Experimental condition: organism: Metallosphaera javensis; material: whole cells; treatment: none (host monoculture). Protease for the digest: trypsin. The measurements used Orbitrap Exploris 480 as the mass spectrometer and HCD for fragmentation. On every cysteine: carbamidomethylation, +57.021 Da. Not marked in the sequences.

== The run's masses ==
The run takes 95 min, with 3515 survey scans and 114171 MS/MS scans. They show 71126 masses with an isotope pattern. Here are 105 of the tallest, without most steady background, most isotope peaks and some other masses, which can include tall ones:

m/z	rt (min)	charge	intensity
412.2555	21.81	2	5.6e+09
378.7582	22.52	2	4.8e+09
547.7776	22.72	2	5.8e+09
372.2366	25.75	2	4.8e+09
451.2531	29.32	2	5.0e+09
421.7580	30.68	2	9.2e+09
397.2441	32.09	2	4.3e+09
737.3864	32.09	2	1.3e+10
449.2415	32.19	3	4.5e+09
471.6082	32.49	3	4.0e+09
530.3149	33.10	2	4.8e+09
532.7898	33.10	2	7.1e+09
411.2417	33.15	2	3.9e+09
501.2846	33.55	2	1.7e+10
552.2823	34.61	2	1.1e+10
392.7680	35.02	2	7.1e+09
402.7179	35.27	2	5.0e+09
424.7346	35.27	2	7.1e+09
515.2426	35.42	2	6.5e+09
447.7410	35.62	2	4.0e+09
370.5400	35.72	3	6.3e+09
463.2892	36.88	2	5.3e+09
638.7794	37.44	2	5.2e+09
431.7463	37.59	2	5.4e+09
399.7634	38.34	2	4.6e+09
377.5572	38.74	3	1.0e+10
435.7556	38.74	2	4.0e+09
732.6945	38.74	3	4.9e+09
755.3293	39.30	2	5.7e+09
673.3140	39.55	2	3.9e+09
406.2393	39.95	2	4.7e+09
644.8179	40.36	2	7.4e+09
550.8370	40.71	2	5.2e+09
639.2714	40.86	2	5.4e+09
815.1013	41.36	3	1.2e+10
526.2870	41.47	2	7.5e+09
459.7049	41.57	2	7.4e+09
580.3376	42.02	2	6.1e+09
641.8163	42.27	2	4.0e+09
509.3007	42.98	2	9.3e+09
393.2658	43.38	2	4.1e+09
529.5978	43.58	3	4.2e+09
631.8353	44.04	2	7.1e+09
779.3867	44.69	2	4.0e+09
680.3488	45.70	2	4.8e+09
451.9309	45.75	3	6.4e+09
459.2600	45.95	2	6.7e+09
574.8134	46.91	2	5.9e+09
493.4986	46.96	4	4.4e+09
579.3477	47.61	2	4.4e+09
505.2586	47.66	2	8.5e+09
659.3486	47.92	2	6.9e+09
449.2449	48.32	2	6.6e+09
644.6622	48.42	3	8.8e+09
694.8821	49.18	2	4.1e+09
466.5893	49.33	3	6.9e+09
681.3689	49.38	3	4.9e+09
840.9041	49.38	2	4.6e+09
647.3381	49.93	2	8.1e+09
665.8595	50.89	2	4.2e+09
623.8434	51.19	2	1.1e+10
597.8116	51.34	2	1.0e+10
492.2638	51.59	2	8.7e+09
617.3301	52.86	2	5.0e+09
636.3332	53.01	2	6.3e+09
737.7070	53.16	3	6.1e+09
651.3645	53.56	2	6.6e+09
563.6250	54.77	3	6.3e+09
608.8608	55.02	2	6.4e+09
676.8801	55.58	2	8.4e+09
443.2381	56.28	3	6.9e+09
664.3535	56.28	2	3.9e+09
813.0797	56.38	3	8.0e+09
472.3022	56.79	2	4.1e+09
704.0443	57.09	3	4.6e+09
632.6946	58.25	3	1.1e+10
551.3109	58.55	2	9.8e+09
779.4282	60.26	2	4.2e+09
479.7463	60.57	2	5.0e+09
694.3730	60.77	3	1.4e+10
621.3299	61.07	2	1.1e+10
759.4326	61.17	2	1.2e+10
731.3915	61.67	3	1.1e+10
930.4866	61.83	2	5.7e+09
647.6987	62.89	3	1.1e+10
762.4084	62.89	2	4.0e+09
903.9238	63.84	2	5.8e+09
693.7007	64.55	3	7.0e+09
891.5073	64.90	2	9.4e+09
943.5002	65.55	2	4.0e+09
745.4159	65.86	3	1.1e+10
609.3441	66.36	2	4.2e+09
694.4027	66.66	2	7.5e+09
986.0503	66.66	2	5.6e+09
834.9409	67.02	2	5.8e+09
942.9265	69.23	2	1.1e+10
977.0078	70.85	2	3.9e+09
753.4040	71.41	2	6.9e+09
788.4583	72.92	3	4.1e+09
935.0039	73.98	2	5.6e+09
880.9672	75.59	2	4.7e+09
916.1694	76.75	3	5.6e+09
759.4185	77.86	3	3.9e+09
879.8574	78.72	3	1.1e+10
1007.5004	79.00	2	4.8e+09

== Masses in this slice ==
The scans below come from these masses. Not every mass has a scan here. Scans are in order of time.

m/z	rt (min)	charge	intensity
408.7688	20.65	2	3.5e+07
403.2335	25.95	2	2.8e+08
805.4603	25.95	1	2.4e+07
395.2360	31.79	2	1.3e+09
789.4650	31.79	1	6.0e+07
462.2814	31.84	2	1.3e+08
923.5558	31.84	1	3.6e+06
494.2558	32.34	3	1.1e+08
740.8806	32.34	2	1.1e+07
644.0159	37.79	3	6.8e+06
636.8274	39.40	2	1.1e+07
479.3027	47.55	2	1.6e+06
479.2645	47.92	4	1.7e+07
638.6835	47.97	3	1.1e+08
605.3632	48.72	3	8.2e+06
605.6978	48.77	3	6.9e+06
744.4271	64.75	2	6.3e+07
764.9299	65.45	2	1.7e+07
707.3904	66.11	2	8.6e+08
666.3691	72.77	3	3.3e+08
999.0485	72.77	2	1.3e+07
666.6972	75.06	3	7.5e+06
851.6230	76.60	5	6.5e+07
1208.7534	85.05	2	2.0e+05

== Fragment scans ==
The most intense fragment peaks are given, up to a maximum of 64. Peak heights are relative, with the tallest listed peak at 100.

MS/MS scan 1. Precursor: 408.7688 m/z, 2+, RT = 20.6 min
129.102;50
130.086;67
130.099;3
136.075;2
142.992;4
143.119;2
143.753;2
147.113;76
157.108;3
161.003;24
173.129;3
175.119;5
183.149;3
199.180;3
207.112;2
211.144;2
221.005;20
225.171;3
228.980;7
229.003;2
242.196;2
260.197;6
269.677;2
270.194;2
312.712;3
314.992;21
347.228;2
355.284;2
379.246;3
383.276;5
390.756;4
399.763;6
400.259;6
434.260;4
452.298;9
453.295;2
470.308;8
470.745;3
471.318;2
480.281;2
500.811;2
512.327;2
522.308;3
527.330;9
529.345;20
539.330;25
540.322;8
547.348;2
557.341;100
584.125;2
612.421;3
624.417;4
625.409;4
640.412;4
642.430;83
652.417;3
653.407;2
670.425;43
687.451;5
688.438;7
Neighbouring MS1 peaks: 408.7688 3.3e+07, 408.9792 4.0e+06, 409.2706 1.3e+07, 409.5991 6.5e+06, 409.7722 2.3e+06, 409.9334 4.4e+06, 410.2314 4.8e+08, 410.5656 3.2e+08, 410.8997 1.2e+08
Match: RIISSIK (confident, 98%)
Ion assignments: y1-18 = 129.10 | y1-17 = 130.09 | y1 = 147.11 | a2 = 242.20 | y2 = 260.20 | b2 = 270.19 | y3 = 347.23 | a3 = 355.28 | b3 = 383.28 | p-18^2 = 399.76 | p-17^2 = 400.26 | y4 = 434.26 | b4-18 = 452.30 | b4 = 470.31 | a5 = 529.35 | b5-18 = 539.33 | y5 = 547.35 | b5 = 557.34 | a6 = 642.43 | b6-18 = 652.42 | b6 = 670.43

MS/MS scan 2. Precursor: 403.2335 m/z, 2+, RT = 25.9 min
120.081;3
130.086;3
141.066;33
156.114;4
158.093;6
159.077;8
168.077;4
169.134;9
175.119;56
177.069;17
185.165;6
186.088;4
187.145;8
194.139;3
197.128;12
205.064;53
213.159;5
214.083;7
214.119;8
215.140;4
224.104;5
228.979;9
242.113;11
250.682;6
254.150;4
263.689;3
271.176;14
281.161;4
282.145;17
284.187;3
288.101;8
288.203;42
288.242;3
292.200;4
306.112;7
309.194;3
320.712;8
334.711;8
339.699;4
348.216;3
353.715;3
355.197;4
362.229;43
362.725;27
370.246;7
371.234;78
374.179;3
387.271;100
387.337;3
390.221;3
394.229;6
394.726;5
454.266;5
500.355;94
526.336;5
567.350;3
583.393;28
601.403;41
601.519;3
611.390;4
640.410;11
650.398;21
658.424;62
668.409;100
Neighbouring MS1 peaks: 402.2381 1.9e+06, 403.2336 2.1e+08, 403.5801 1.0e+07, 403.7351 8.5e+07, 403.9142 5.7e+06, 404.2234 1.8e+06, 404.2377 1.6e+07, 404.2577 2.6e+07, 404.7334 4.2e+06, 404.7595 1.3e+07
Match: M(+15.99)GTIVIR (confident, 99%)
Ion assignments: b2-64 = 141.07 | y1-17 = 158.09 | int GT = 159.08 | y1 = 175.12 | a2 = 177.07 | int IV-28 = 185.17 | int TI-28 = 187.15 | int TI-18 = 197.13 | b2 = 205.06 | int IV = 213.16 | int TI = 215.14 | b3-64 = 242.11 | y4^2 = 250.68 | y2-17 = 271.18 | b3-18 = 288.10 | y2 = 288.20 | y5-18^2 = 292.20 | b3 = 306.11 | y6-18^2 = 320.71 | b4-64 = 355.20 | y3-17 = 370.25 | p-64^2 = 371.23 | y3 = 387.27 | p-18^2 = 394.23 | b5-64 = 454.27 | y4 = 500.36 | b6-64 = 567.35 | y5-18 = 583.39 | y5 = 601.40 | y6-18 = 640.41 | y6 = 658.42

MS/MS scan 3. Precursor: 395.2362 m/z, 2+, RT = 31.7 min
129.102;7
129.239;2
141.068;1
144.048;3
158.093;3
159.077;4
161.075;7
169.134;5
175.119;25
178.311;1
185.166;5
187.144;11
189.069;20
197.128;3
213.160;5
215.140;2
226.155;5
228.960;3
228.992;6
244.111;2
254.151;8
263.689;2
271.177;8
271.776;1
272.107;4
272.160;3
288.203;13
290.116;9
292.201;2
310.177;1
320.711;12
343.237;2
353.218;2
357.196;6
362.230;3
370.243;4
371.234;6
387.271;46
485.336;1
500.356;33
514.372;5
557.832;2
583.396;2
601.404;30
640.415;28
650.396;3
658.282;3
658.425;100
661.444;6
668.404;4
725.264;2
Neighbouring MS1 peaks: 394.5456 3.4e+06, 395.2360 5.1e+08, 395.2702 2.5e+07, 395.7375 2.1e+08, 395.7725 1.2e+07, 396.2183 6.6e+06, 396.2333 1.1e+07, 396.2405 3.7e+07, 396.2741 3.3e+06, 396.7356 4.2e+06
Against scan 2, the neutral mass is about 15.99 Da lighter. Shared peaks include scan 2's y1, y2, y3, y4, y5 and y6. Moved by the same mass: that scan's b2 to 189.07, b3 to 290.12.
Match: MGTIVIR (confident, 99%)
Ion assignments: int GT-18 = 141.07 | y1-17 = 158.09 | int GT = 159.08 | a2 = 161.08 | y1 = 175.12 | int IV-28 = 185.17 | int TI-28 = 187.14 | b2 = 189.07 | int TI-18 = 197.13 | int IV = 213.16 | int TI = 215.14 | int GTI-18 = 254.15 | y2-17 = 271.18 | b3-18 = 272.11 | int GTI = 272.16 | y2 = 288.20 | b3 = 290.12 | y5-18^2 = 292.20 | y6-18^2 = 320.71 | y3-17 = 370.24 | y3 = 387.27 | y4 = 500.36 | y5-18 = 583.40 | y5 = 601.40 | y6-18 = 640.42 | y6 = 658.43

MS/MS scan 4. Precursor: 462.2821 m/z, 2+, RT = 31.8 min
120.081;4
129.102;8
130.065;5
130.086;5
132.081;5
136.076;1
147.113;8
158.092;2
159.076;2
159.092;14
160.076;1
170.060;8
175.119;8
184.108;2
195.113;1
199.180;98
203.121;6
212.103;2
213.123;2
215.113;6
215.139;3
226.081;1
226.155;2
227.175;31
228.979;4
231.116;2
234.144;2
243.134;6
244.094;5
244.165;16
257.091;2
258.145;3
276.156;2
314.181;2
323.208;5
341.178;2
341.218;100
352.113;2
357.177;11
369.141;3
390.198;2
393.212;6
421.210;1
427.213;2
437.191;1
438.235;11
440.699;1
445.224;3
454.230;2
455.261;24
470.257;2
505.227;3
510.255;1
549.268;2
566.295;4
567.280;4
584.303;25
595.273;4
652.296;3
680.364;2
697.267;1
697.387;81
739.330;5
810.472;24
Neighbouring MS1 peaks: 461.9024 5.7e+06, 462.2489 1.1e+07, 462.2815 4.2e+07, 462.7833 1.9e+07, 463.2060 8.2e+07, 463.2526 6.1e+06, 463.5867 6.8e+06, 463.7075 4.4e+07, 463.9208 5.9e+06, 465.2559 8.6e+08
Match: LLIENPPK (confident, 99%)
Ion assignments: y1-18 = 129.10 | y1-17 = 130.09 | y1 = 147.11 | int NP-28 = 184.11 | int PP = 195.11 | a2 = 199.18 | int NP = 212.10 | int IE-28 = 215.14 | int EN-18 = 226.08 | y2-18 = 226.16 | b2 = 227.18 | int IE = 243.13 | int EN = 244.09 | y2 = 244.17 | y3-18 = 323.21 | y3 = 341.22 | int IEN = 357.18 | y4-17 = 438.24 | int IENP = 454.23 | y4 = 455.26 | int LIEN = 470.26 | y5-18 = 566.30 | y5-17 = 567.28 | y5 = 584.30 | y6-17 = 680.36 | y6 = 697.39 | y7 = 810.47
Further peaks fit a co-eluting peptide: WSFDNEK, charge 2, m/z 463.21; its peaks: y2 = 276.16 | y3 = 390.20 | y4 = 505.23 | y5 = 652.30 | y6 = 739.33

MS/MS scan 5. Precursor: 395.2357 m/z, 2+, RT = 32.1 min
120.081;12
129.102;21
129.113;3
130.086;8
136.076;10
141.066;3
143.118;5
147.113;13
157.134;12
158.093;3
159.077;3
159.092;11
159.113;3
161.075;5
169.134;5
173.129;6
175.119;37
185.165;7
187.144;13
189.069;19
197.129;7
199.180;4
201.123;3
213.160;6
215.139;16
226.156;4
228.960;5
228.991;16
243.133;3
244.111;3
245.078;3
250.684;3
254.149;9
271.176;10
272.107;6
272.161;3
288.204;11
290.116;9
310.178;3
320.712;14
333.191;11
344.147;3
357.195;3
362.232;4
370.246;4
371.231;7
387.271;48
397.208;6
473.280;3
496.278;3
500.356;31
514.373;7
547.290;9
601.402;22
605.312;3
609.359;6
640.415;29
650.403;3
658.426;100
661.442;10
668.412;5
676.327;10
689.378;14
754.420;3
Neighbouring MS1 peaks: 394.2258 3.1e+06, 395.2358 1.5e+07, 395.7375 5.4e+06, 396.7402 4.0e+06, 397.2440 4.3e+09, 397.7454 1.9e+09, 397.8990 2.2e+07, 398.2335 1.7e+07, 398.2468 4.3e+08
Same precursor as scan 3 and at about the same time. The peaks in common include that scan's b2, b3, y1, y2, y3, y4, y5 and y6.
Match: MGTIVIR (confident, 99%)
Ion assignments: immonium R = 129.11 | int GT-18 = 141.07 | y1-17 = 158.09 | int GT = 159.08 | a2 = 161.08 | y1 = 175.12 | int IV-28 = 185.17 | int TI-28 = 187.14 | b2 = 189.07 | int TI-18 = 197.13 | int IV = 213.16 | int TI = 215.14 | y4^2 = 250.68 | int GTI-18 = 254.15 | y2-17 = 271.18 | b3-18 = 272.11 | int GTI = 272.16 | y2 = 288.20 | b3 = 290.12 | y6-18^2 = 320.71 | y3-17 = 370.25 | int GTIV = 371.23 | y3 = 387.27 | y4 = 500.36 | y5 = 601.40 | y6-18 = 640.42 | y6 = 658.43

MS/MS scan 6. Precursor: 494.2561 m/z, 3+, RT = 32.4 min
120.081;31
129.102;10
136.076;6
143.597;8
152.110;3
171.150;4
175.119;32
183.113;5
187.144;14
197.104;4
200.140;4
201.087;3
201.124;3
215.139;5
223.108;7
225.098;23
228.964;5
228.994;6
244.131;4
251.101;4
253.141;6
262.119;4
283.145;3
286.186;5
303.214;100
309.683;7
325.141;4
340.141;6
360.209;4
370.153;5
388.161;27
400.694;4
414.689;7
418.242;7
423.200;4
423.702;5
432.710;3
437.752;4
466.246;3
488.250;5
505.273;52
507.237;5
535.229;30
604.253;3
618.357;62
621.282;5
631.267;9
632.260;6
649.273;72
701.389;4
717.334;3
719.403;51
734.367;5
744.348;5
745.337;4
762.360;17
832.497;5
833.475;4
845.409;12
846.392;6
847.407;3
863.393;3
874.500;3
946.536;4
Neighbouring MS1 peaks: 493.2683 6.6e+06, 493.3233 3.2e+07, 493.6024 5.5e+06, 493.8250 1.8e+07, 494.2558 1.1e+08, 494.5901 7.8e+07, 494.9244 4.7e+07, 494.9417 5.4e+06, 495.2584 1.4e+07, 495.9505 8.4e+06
Match: HSYFNLTISDKR (confident, 99%)
Ion assignments: immonium F = 120.08 | immonium Y = 136.08 | y2-17^2 = 143.60 | y2^2 = 152.11 | y1 = 175.12 | int IS-18 = 183.11 | int LT-28 = 187.14 | a2 = 197.10 | int IS = 201.12 | int LT = 215.14 | int SY-28 = 223.11 | b2 = 225.10 | y4-18^2 = 244.13 | int SY = 251.10 | y4^2 = 253.14 | int FN = 262.12 | y2-17 = 286.19 | y2 = 303.21 | y5^2 = 309.68 | b5^2 = 325.14 | y6^2 = 360.21 | b3-18 = 370.15 | b3 = 388.16 | y3 = 418.24 | b7-18^2 = 423.20 | p-18^3 = 488.25 | y4 = 505.27 | a4 = 507.24 | b4 = 535.23 | y5 = 618.36 | a5 = 621.28 | b5-18 = 631.27 | b5 = 649.27 | y6-18 = 701.39 | y6 = 719.40 | a6 = 734.37 | b6-18 = 744.35 | b6-17 = 745.34 | b6 = 762.36 | y7 = 832.50 | y8 = 946.54

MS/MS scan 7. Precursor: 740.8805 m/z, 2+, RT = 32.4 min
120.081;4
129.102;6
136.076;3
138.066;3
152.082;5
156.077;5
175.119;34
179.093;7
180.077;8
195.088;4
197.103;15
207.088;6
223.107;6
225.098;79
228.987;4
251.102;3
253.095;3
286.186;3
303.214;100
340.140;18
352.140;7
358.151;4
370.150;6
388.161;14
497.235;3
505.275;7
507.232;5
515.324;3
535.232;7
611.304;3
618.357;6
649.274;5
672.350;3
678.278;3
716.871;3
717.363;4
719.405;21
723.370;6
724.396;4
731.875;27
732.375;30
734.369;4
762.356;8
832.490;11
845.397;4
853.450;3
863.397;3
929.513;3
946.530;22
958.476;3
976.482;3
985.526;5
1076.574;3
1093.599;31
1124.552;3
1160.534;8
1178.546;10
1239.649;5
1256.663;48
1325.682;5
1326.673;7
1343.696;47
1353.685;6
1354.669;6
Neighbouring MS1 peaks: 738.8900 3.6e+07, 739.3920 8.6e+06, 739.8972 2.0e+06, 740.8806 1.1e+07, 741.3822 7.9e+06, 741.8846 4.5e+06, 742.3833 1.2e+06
The same neutral mass as scan 6, in a different charge state and at about the same time. Recurring here: scan 6's b6, y1, y2, y4, y5, y6, y7 and y8.
Match: HSYFNLTISDKR (confident, 99%)
Ion assignments: immonium F = 120.08 | immonium Y = 136.08 | y1 = 175.12 | a2 = 197.10 | b2-18 = 207.09 | int SY-28 = 223.11 | b2 = 225.10 | int SY = 251.10 | y2-17 = 286.19 | y2 = 303.21 | b3-18 = 370.15 | b3 = 388.16 | y4 = 505.28 | a4 = 507.23 | b4 = 535.23 | y5 = 618.36 | b5 = 649.27 | y11^2 = 672.35 | y6 = 719.41 | p-18^2 = 731.88 | p-18^2 13C = 732.38 | b6 = 762.36 | y7 = 832.49 | b7-18 = 845.40 | b7 = 863.40 | y8-17 = 929.51 | y8 = 946.53 | b8-18 = 958.48 | b8 = 976.48 | y9-17 = 1076.57 | y9 = 1093.60 | b10-18 = 1160.53 | b10 = 1178.55 | y10 = 1256.66 | y11-18 = 1325.68 | y11-17 = 1326.67 | y11 = 1343.70

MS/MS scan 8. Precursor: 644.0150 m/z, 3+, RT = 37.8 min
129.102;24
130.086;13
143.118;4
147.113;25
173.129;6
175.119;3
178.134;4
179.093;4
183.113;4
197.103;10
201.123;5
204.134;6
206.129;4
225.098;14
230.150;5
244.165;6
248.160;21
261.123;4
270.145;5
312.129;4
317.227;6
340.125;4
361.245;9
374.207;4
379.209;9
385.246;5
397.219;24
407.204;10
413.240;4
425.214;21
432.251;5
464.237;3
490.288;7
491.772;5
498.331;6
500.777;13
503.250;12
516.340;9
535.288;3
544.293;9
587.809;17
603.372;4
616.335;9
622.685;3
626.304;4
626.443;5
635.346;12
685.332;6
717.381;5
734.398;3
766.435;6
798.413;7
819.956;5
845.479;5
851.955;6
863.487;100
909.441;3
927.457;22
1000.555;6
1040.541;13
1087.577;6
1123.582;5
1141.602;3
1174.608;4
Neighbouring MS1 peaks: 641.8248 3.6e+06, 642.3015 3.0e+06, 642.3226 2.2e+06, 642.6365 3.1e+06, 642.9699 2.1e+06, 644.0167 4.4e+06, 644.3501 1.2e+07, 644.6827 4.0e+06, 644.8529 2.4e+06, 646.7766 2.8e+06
Match: GAVSEKDAPK(+14.02)ELLNM(+15.99)IGK (unlikely, 10%); else GAVSEK(+14.02)DAPKELLNM(+15.99)IGK (unlikely, 10%); else GAVSEKD(+14.02)APKELLNM(+15.99)IGK (unlikely, 5%); else other (likely, 75%)
The doubt is over which residue is modified.
Ion assignments, assuming the first: y1-18 = 129.10 | y1-17 = 130.09 | y1 = 147.11 | y2 = 204.13 | p-64^3 = 622.69 | b15-18^2 = 798.41 | y15-64^2 = 819.96 | y15^2 = 851.96

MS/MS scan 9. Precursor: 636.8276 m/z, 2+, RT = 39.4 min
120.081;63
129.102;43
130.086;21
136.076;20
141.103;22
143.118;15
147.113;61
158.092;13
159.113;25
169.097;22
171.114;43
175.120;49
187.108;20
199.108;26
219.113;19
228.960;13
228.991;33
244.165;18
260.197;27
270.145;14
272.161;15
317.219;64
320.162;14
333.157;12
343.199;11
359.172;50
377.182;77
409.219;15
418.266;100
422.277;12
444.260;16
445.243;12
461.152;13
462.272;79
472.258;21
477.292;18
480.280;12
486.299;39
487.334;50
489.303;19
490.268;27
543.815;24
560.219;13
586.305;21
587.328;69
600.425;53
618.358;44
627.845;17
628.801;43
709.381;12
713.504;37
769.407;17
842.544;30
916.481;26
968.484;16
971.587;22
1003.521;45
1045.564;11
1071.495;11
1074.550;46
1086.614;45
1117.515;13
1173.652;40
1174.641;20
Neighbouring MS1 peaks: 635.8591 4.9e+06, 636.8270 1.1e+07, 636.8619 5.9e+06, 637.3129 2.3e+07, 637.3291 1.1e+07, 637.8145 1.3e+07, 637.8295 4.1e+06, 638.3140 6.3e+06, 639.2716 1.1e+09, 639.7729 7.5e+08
Match: TPASFTSTYGLK (confident, 99%)
Ion assignments: immonium F = 120.08 | y1-18 = 129.10 | y1-17 = 130.09 | immonium Y = 136.08 | y1 = 147.11 | a2 = 171.11 | b2 = 199.11 | y2 = 260.20 | b3 = 270.15 | y3 = 317.22 | y4-18 = 462.27 | y4 = 480.28 | y11^2 = 586.31 | y7 = 769.41 | y8 = 916.48 | y10 = 1074.55

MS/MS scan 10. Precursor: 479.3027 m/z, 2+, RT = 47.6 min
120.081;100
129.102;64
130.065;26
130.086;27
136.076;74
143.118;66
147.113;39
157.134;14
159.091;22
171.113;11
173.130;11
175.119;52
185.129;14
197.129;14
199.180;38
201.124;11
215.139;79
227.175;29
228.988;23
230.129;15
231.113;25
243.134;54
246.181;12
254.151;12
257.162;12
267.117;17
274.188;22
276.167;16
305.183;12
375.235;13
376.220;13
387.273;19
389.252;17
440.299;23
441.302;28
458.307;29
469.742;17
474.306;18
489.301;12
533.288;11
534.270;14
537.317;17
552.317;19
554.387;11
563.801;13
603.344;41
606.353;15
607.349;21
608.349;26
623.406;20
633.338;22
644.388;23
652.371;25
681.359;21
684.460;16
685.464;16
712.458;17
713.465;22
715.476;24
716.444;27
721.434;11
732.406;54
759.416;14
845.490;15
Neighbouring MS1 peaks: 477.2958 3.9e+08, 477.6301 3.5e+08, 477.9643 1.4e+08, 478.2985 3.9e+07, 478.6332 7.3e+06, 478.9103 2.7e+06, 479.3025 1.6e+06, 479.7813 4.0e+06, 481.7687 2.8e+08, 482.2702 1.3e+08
Match: LELLLTQK (confident, 98%)
Ion assignments: y1-18 = 129.10 | y1-17 = 130.09 | y1 = 147.11 | a2 = 215.14 | b2 = 243.13 | y2-18 = 257.16 | y3 = 376.22 | y4 = 489.30 | y6 = 715.48

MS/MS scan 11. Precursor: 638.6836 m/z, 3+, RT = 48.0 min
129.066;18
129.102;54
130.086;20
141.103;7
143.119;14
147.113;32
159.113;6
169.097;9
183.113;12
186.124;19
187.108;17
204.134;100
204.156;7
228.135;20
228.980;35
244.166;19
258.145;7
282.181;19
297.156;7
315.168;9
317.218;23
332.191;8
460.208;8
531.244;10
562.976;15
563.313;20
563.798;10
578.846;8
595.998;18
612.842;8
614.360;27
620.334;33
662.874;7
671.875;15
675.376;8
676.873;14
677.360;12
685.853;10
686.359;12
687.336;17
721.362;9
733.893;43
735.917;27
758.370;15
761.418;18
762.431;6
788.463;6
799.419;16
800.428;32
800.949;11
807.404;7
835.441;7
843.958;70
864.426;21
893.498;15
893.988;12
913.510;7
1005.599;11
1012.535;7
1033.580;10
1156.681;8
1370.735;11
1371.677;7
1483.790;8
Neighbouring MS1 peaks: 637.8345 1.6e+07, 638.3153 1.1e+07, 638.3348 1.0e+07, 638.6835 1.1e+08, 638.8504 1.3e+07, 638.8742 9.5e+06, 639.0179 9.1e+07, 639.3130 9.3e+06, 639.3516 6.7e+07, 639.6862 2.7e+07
Match: GAVSEKDAPKE(+14.02)LLNMIGK (possible, 55%); else GAVSEKDAPK(+14.02)ELLNMIGK (unlikely, 35%)
The doubt is over which residue is modified.
Ion assignments, assuming the first: b2 = 129.07 | y1-18 = 129.10 | y1-17 = 130.09 | int AP-28 = 141.10 | y1 = 147.11 | y3^2 = 159.11 | int AP = 169.10 | y2-18 = 186.12 | y2-17 = 187.11 | y2 = 204.13 | b3 = 228.14 | int EK = 258.15 | b4-18 = 297.16 | b4 = 315.17 | y3 = 317.22 | int SEKD = 460.21 | y15^3 = 562.98 | y15^3 13C = 563.31 | b11^2 = 563.80 | y10^2 = 578.85 | y16^3 = 596.00 | y11^2 = 614.36 | b12^2 = 620.33 | y12-18^2 = 662.87 | y12^2 = 671.88 | y6 = 675.38 | b13^2 = 676.87 | b7 = 687.34 | b14^2 = 733.89 | y13^2 = 735.92 | b8 = 758.37 | y7 = 788.46 | b15^2 = 799.42 | y15-17^2 = 835.44 | y15^2 = 843.96 | y16^2 = 893.50 | y8-18 = 913.51 | y10 = 1156.68

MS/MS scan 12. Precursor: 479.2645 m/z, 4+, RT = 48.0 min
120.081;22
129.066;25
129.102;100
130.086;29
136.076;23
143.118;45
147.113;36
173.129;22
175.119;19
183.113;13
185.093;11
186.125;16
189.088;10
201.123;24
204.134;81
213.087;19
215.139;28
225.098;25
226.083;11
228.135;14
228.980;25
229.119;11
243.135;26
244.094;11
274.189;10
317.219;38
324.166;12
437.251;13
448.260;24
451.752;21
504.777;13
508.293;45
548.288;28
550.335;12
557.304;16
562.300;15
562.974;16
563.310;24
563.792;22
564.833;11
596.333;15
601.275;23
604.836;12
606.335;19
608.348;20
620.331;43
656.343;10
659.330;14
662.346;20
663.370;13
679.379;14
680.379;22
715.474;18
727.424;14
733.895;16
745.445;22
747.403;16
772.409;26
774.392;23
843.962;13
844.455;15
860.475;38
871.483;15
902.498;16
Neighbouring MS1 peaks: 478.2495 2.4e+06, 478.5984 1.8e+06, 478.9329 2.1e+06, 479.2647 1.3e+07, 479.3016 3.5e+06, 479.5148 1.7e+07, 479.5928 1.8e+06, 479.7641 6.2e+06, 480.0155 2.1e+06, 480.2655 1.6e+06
Match: GAVSEKDAPK(+14.02)ELLNMIGK (unlikely, 25%); else GAVSEK(+14.02)DAPKELLNMIGK (unlikely, 25%); else GAVSEKD(+14.02)APKELLNMIGK (unlikely, 15%); else GAVSEKDAPKE(+14.02)LLNMIGK (unlikely, 10%); else other (unlikely, 25%)
The doubt is over which residue is modified.
Ion assignments, assuming the first: b2 = 129.07 | y1-18 = 129.10 | y1-17 = 130.09 | y1 = 147.11 | y2-18 = 186.13 | y2 = 204.13 | b3 = 228.14 | y3 = 317.22 | y4 = 448.26 | y5 = 562.30 | y15^3 = 562.97 | y15^3 13C = 563.31 | b11^2 = 563.79 | b12^2 = 620.33 | b14^2 = 733.90 | y15^2 = 843.96

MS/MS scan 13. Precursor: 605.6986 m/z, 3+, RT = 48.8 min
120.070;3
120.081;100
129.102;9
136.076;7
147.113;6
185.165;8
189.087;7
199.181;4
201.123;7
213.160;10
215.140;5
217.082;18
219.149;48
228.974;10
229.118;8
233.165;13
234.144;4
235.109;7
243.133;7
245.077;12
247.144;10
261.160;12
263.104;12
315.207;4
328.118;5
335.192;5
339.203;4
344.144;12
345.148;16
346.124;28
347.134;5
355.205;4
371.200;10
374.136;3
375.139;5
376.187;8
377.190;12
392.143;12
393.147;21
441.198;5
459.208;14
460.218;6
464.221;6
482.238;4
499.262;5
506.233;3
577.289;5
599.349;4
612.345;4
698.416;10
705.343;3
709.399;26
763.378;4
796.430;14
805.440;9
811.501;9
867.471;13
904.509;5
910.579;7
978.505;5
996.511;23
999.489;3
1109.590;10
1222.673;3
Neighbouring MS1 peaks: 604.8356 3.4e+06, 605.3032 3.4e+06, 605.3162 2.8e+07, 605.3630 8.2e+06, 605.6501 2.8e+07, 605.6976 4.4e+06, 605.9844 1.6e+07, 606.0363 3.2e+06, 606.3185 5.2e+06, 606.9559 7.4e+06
Match: KGTIAQVLVVGSAGVVTSK at M+1 (probable, 90%)
Ion assignments: y1-18 = 129.10 | y1 = 147.11 | y2 = 234.14 | y3 = 335.19 | b6 = 599.35 | b7 = 698.42 | y9 = 805.44 | b8 = 811.50 | y10 = 904.51 | b9 = 910.58

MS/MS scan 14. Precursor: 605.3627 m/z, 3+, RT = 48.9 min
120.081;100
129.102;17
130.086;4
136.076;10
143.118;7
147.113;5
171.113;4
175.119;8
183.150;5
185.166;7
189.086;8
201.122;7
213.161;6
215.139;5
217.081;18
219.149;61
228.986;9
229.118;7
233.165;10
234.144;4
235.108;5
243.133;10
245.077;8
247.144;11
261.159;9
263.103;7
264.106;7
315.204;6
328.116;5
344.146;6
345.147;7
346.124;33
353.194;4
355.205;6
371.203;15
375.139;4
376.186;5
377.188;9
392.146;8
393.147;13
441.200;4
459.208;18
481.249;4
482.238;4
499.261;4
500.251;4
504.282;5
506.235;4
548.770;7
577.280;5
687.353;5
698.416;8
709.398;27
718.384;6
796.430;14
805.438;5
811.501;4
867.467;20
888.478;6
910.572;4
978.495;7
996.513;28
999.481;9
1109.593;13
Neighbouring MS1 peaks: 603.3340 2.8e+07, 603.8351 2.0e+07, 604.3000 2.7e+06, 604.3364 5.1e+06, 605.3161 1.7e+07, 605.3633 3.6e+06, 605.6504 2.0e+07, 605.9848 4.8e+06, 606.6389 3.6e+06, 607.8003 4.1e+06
Match: KGTIAQVLVVGSAGVVTSK (probable, 90%)
Ion assignments: y1-18 = 129.10 | y1-17 = 130.09 | y1 = 147.11 | y2 = 234.14 | b7 = 698.42 | y9 = 805.44 | b8 = 811.50 | b9 = 910.57

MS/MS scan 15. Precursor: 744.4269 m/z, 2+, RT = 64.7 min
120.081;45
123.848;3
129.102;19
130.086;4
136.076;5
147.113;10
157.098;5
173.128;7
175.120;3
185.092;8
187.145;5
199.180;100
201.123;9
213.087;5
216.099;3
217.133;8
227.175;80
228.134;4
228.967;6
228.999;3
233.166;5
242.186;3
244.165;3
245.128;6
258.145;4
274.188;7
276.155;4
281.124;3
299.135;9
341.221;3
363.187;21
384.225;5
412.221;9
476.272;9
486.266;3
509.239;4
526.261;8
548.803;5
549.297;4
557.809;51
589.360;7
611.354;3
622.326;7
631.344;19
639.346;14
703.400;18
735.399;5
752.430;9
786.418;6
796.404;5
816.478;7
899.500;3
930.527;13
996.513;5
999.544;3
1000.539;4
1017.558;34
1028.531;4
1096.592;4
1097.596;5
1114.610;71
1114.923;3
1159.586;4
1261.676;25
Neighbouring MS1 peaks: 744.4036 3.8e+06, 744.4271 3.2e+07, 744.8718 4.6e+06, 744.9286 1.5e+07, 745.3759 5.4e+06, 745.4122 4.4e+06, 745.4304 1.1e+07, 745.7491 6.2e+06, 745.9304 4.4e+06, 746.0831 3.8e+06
Match: IIFPSNINLISEK (probable, 95%); else IIFPSNINLLSEK (unlikely, 5%)
Mass alone cannot separate the I and L versions.
Ion assignments, assuming the first: immonium F = 120.08 | y1-18 = 129.10 | y1-17 = 130.09 | y1 = 147.11 | int PS-28 = 157.10 | int IS-28 = 173.13 | int PS = 185.09 | a2 = 199.18 | int IS = 201.12 | int FP-28 = 217.13 | b2 = 227.18 | int NI = 228.13 | int FP = 245.13 | y2-18 = 258.15 | y2 = 276.16 | int PSN-18 = 281.12 | int PSN = 299.14 | int INL = 341.22 | y3 = 363.19 | int PSNI = 412.22 | y4 = 476.27 | int PSNIN = 526.26 | y10-18^2 = 548.80 | y10-17^2 = 549.30 | y10^2 = 557.81 | y5 = 589.36 | y11^2 = 631.34 | int PSNINL = 639.35 | y6 = 703.40 | y7 = 816.48 | b8 = 899.50 | y8 = 930.53 | y9-18 = 999.54 | y9-17 = 1000.54 | y9 = 1017.56 | y10-18 = 1096.59 | y10-18 13C = 1097.60 | y10 = 1114.61 | y11 = 1261.68

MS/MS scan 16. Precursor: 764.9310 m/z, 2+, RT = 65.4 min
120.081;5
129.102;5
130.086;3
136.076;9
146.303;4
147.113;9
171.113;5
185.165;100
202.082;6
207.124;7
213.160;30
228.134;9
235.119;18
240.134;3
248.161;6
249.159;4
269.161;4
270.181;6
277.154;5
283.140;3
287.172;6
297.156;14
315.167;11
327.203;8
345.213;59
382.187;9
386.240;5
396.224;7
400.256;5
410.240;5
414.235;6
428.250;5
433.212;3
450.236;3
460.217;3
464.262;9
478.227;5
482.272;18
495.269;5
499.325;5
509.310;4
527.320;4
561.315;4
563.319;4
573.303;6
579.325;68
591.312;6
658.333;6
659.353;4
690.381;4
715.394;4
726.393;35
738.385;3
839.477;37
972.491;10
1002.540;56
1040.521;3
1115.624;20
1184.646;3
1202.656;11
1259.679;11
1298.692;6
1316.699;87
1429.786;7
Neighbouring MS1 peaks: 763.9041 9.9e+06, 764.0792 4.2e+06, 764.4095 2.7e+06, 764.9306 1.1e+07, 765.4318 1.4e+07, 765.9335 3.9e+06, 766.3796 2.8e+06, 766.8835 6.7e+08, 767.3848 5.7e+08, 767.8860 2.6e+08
Match: VLGGSLYLFPHPTK (confident, 99%)
Ion assignments: immonium F = 120.08 | y1-18 = 129.10 | y1-17 = 130.09 | immonium Y = 136.08 | y1 = 147.11 | int LG = 171.11 | a2 = 185.17 | int GGS = 202.08 | int PH-28 = 207.12 | b2 = 213.16 | int LGG = 228.13 | int PH = 235.12 | y2 = 248.16 | int LY-28 = 249.16 | b3 = 270.18 | int LY = 277.15 | int LGGS = 315.17 | b4 = 327.20 | y3 = 345.21 | int FPH = 382.19 | a5 = 386.24 | b5-18 = 396.22 | b5 = 414.24 | y4-18 = 464.26 | y4 = 482.27 | int LFPH = 495.27 | a6 = 499.33 | b6-18 = 509.31 | b6 = 527.32 | y5-18 = 561.32 | y5 = 579.33 | b7 = 690.38 | y13^2 = 715.39 | y6 = 726.39 | y7 = 839.48 | y8 = 1002.54 | y9 = 1115.62 | b11 = 1184.65 | y10 = 1202.66 | y11 = 1259.68 | y12-18 = 1298.69 | y12 = 1316.70 | y13 = 1429.79

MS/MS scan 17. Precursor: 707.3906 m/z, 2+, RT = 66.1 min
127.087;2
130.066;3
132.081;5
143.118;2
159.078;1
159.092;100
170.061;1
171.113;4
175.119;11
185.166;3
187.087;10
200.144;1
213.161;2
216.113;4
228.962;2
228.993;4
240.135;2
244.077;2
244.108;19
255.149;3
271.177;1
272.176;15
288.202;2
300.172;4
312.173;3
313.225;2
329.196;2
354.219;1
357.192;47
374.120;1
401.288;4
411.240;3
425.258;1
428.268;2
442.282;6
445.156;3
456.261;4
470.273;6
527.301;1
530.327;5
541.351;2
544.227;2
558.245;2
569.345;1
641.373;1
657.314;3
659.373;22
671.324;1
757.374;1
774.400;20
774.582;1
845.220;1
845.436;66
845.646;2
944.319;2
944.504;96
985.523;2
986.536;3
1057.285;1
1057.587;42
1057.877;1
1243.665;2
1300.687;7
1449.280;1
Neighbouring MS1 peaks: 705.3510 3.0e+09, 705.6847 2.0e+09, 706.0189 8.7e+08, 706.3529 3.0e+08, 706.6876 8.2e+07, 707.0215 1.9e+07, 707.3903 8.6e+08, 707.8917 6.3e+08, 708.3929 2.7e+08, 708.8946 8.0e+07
Match: LGWIVADEEIIR (confident, 99%)
Ion assignments: a2 = 143.12 | immonium W = 159.09 | b2 = 171.11 | y1 = 175.12 | int IV-28 = 185.17 | int IV = 213.16 | int GW-28 = 216.11 | int GW = 244.11 | y2-17 = 271.18 | int WI-28 = 272.18 | y2 = 288.20 | int WI = 300.17 | a3 = 329.20 | b3 = 357.19 | int DEE = 374.12 | y3 = 401.29 | a4 = 442.28 | int ADEE = 445.16 | int GWIV = 456.26 | b4 = 470.27 | y4 = 530.33 | a5 = 541.35 | b5 = 569.35 | y5 = 659.37 | y6-17 = 757.37 | y6 = 774.40 | y7 = 845.44 | y8 = 944.50 | y9 = 1057.59 | y10 = 1243.67 | y11 = 1300.69

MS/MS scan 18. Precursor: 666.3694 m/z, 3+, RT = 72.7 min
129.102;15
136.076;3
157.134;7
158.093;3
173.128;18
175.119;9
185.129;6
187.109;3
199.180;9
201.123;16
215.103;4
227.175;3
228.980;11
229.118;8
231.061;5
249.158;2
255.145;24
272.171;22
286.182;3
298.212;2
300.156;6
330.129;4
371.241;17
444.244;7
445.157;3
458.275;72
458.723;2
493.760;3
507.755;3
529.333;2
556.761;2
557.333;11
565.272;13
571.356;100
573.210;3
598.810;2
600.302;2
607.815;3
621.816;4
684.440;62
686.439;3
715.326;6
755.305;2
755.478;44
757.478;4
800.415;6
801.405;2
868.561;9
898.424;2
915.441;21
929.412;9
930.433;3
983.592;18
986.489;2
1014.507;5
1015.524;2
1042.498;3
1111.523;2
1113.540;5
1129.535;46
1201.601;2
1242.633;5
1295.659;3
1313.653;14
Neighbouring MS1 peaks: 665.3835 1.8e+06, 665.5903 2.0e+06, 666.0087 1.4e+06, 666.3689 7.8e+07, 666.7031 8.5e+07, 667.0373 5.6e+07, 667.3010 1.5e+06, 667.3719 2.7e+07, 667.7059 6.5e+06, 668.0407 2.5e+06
Match: SLKDIQDDVDLAIISVPR (confident, 99%)
Ion assignments: int LA-28 = 157.13 | y1-17 = 158.09 | a2 = 173.13 | y1 = 175.12 | int LA = 185.13 | int SV = 187.11 | int II-28 = 199.18 | b2 = 201.12 | int DV = 215.10 | int II = 227.18 | int DI = 229.12 | int DD = 231.06 | y2-17 = 255.15 | y2 = 272.17 | y5^2 = 286.18 | int LAI = 298.21 | int DLA = 300.16 | int DDV = 330.13 | y3 = 371.24 | b4 = 444.24 | int DDVD = 445.16 | y4 = 458.28 | b9^2 = 507.76 | a5 = 529.33 | b10-17^2 = 556.76 | b5 = 557.33 | b10^2 = 565.27 | y5 = 571.36 | b11^2 = 621.82 | y6 = 684.44 | y7 = 755.48 | b7 = 800.42 | y8 = 868.56 | b8-17 = 898.42 | b8 = 915.44 | y9 = 983.59 | b9 = 1014.51 | b10-18 = 1111.52 | b10 = 1129.54 | b11 = 1242.63 | b12-18 = 1295.66 | b12 = 1313.65

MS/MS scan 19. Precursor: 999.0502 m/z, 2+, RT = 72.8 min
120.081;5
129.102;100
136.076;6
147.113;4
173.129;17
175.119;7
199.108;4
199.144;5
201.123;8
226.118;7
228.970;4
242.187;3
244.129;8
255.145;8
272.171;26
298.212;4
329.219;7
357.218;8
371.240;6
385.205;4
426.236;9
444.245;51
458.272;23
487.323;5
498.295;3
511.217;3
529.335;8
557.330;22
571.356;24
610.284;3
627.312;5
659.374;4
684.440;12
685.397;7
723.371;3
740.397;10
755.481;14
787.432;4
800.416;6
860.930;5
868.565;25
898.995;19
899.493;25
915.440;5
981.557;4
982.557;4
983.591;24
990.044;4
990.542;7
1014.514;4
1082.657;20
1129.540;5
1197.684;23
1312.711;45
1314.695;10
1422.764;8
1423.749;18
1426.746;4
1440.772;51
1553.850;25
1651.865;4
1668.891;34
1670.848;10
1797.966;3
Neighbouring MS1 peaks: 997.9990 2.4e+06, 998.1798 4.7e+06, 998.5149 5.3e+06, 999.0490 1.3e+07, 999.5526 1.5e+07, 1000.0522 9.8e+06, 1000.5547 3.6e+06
The same neutral mass as scan 18, at another charge and at about the same time. Recurring here: that scan's y2, y3, y4, y5, y6, y7, y8 and y9.
Match: SLKDIQDDVDLAIISVPR (confident, 99%)
Ion assignments: a2 = 173.13 | y1 = 175.12 | b2 = 201.12 | int LK = 242.19 | int KD = 244.13 | y2-17 = 255.15 | y2 = 272.17 | int LAI = 298.21 | b3 = 329.22 | y3 = 371.24 | b4-18 = 426.24 | b4 = 444.25 | y4 = 458.27 | a5 = 529.34 | b5 = 557.33 | y5 = 571.36 | y6 = 684.44 | y7 = 755.48 | b7 = 800.42 | y8 = 868.57 | y16^2 = 899.00 | y16^2 13C = 899.49 | b8 = 915.44 | y9 = 983.59 | p-18^2 = 990.04 | p-17^2 = 990.54 | b9 = 1014.51 | y10 = 1082.66 | b10 = 1129.54 | y11 = 1197.68 | y12 = 1312.71 | y13-18 = 1422.76 | y13-17 = 1423.75 | b13 = 1426.75 | y13 = 1440.77 | y14 = 1553.85 | y15-17 = 1651.87 | y15 = 1668.89

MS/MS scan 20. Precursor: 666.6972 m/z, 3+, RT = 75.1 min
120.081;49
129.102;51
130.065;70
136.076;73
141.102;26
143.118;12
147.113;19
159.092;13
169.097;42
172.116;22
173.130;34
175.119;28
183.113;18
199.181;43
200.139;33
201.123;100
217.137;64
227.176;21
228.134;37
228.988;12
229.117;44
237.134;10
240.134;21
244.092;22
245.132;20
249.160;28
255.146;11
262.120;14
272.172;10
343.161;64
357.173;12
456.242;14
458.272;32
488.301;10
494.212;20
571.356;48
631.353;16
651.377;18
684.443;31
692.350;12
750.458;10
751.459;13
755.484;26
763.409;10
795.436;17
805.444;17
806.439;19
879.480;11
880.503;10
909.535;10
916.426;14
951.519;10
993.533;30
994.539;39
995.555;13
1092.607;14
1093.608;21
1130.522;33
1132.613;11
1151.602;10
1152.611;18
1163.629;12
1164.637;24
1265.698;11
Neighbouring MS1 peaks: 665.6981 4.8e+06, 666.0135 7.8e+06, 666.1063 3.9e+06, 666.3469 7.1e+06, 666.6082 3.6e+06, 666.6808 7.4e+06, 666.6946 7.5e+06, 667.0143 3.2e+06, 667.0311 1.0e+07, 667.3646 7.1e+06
Relative to scan 18, the neutral mass is about 0.98 Da heavier. Recurring here: that scan's b2, y1, y2, y4, y5, y6 and y7. Moved by the same mass: that scan's b8 to 916.43, b10 to 1130.52.
Match: SLKDIQ(+0.98)DDVDLAIISVPR (probable, 90%)
Ion assignments: a2 = 173.13 | y1 = 175.12 | b2-18 = 183.11 | b2 = 201.12 | y2-17 = 255.15 | y2 = 272.17 | y4 = 458.27 | y5 = 571.36 | y6 = 684.44 | y7 = 755.48 | b8 = 916.43 | b10 = 1130.52

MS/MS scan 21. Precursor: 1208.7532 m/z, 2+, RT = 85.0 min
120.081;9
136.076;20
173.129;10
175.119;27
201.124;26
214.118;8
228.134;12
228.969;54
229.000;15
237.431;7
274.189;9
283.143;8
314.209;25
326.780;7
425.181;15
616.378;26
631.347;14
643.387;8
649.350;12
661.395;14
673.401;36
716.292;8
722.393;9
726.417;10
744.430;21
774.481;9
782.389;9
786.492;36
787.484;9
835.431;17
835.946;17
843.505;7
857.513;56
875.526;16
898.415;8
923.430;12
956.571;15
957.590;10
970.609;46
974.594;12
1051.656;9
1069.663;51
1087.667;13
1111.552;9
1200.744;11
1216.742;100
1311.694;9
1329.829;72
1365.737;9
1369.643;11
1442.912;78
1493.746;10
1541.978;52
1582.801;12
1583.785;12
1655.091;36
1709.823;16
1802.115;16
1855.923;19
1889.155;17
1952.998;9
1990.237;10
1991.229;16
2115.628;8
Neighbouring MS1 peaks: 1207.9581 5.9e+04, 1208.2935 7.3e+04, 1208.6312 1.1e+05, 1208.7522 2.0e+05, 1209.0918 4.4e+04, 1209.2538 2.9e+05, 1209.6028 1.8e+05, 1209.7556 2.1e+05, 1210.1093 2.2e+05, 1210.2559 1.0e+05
Match: SLILTSFLVLIFVLAIGGLSALR (confident, 99%)
Ion assignments: immonium F = 120.08 | a2 = 173.13 | y1 = 175.12 | b2 = 201.12 | int IGG = 228.13 | b3 = 314.21 | y6 = 616.38 | y7 = 673.40 | b7-18 = 744.43 | y8 = 786.49 | y9 = 857.51 | b8 = 875.53 | b9-18 = 956.57 | y10 = 970.61 | b9 = 974.59 | y11-18 = 1051.66 | y11 = 1069.66 | b10 = 1087.67 | b11 = 1200.74 | y12 = 1216.74 | y13 = 1329.83 | y14 = 1442.91 | y15 = 1541.98 | y16 = 1655.09 | y17 = 1802.12 | y18 = 1889.16 | y19 = 1990.24 | y19 13C = 1991.23

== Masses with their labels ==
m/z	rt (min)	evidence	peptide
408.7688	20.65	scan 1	RIISSIK
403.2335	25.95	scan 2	M(+15.99)GTIVIR
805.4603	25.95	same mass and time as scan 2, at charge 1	M(+15.99)GTIVIR
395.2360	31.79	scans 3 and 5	MGTIVIR
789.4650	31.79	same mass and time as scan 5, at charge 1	MGTIVIR
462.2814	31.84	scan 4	LLIENPPK
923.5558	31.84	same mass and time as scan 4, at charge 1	LLIENPPK
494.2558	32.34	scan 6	HSYFNLTISDKR
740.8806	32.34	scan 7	HSYFNLTISDKR
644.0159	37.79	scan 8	GAVSEKDAPK(+14.02)ELLNM(+15.99)IGK (only a guess)
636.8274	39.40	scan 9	TPASFTSTYGLK
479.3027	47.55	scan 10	LELLLTQK
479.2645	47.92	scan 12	GAVSEKDAPK(+14.02)ELLNMIGK (only a guess)
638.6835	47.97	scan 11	GAVSEKDAPKE(+14.02)LLNMIGK (site uncertain)
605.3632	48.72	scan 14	KGTIAQVLVVGSAGVVTSK
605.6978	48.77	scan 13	KGTIAQVLVVGSAGVVTSK at M+1
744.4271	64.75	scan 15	IIFPSNINLISEK
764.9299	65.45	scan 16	VLGGSLYLFPHPTK
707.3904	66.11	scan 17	LGWIVADEEIIR
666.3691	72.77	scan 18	SLKDIQDDVDLAIISVPR
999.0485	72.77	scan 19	SLKDIQDDVDLAIISVPR
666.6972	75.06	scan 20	SLKDIQ(+0.98)DDVDLAIISVPR
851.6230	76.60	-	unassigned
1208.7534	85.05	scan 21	SLILTSFLVLIFVLAIGGLSALR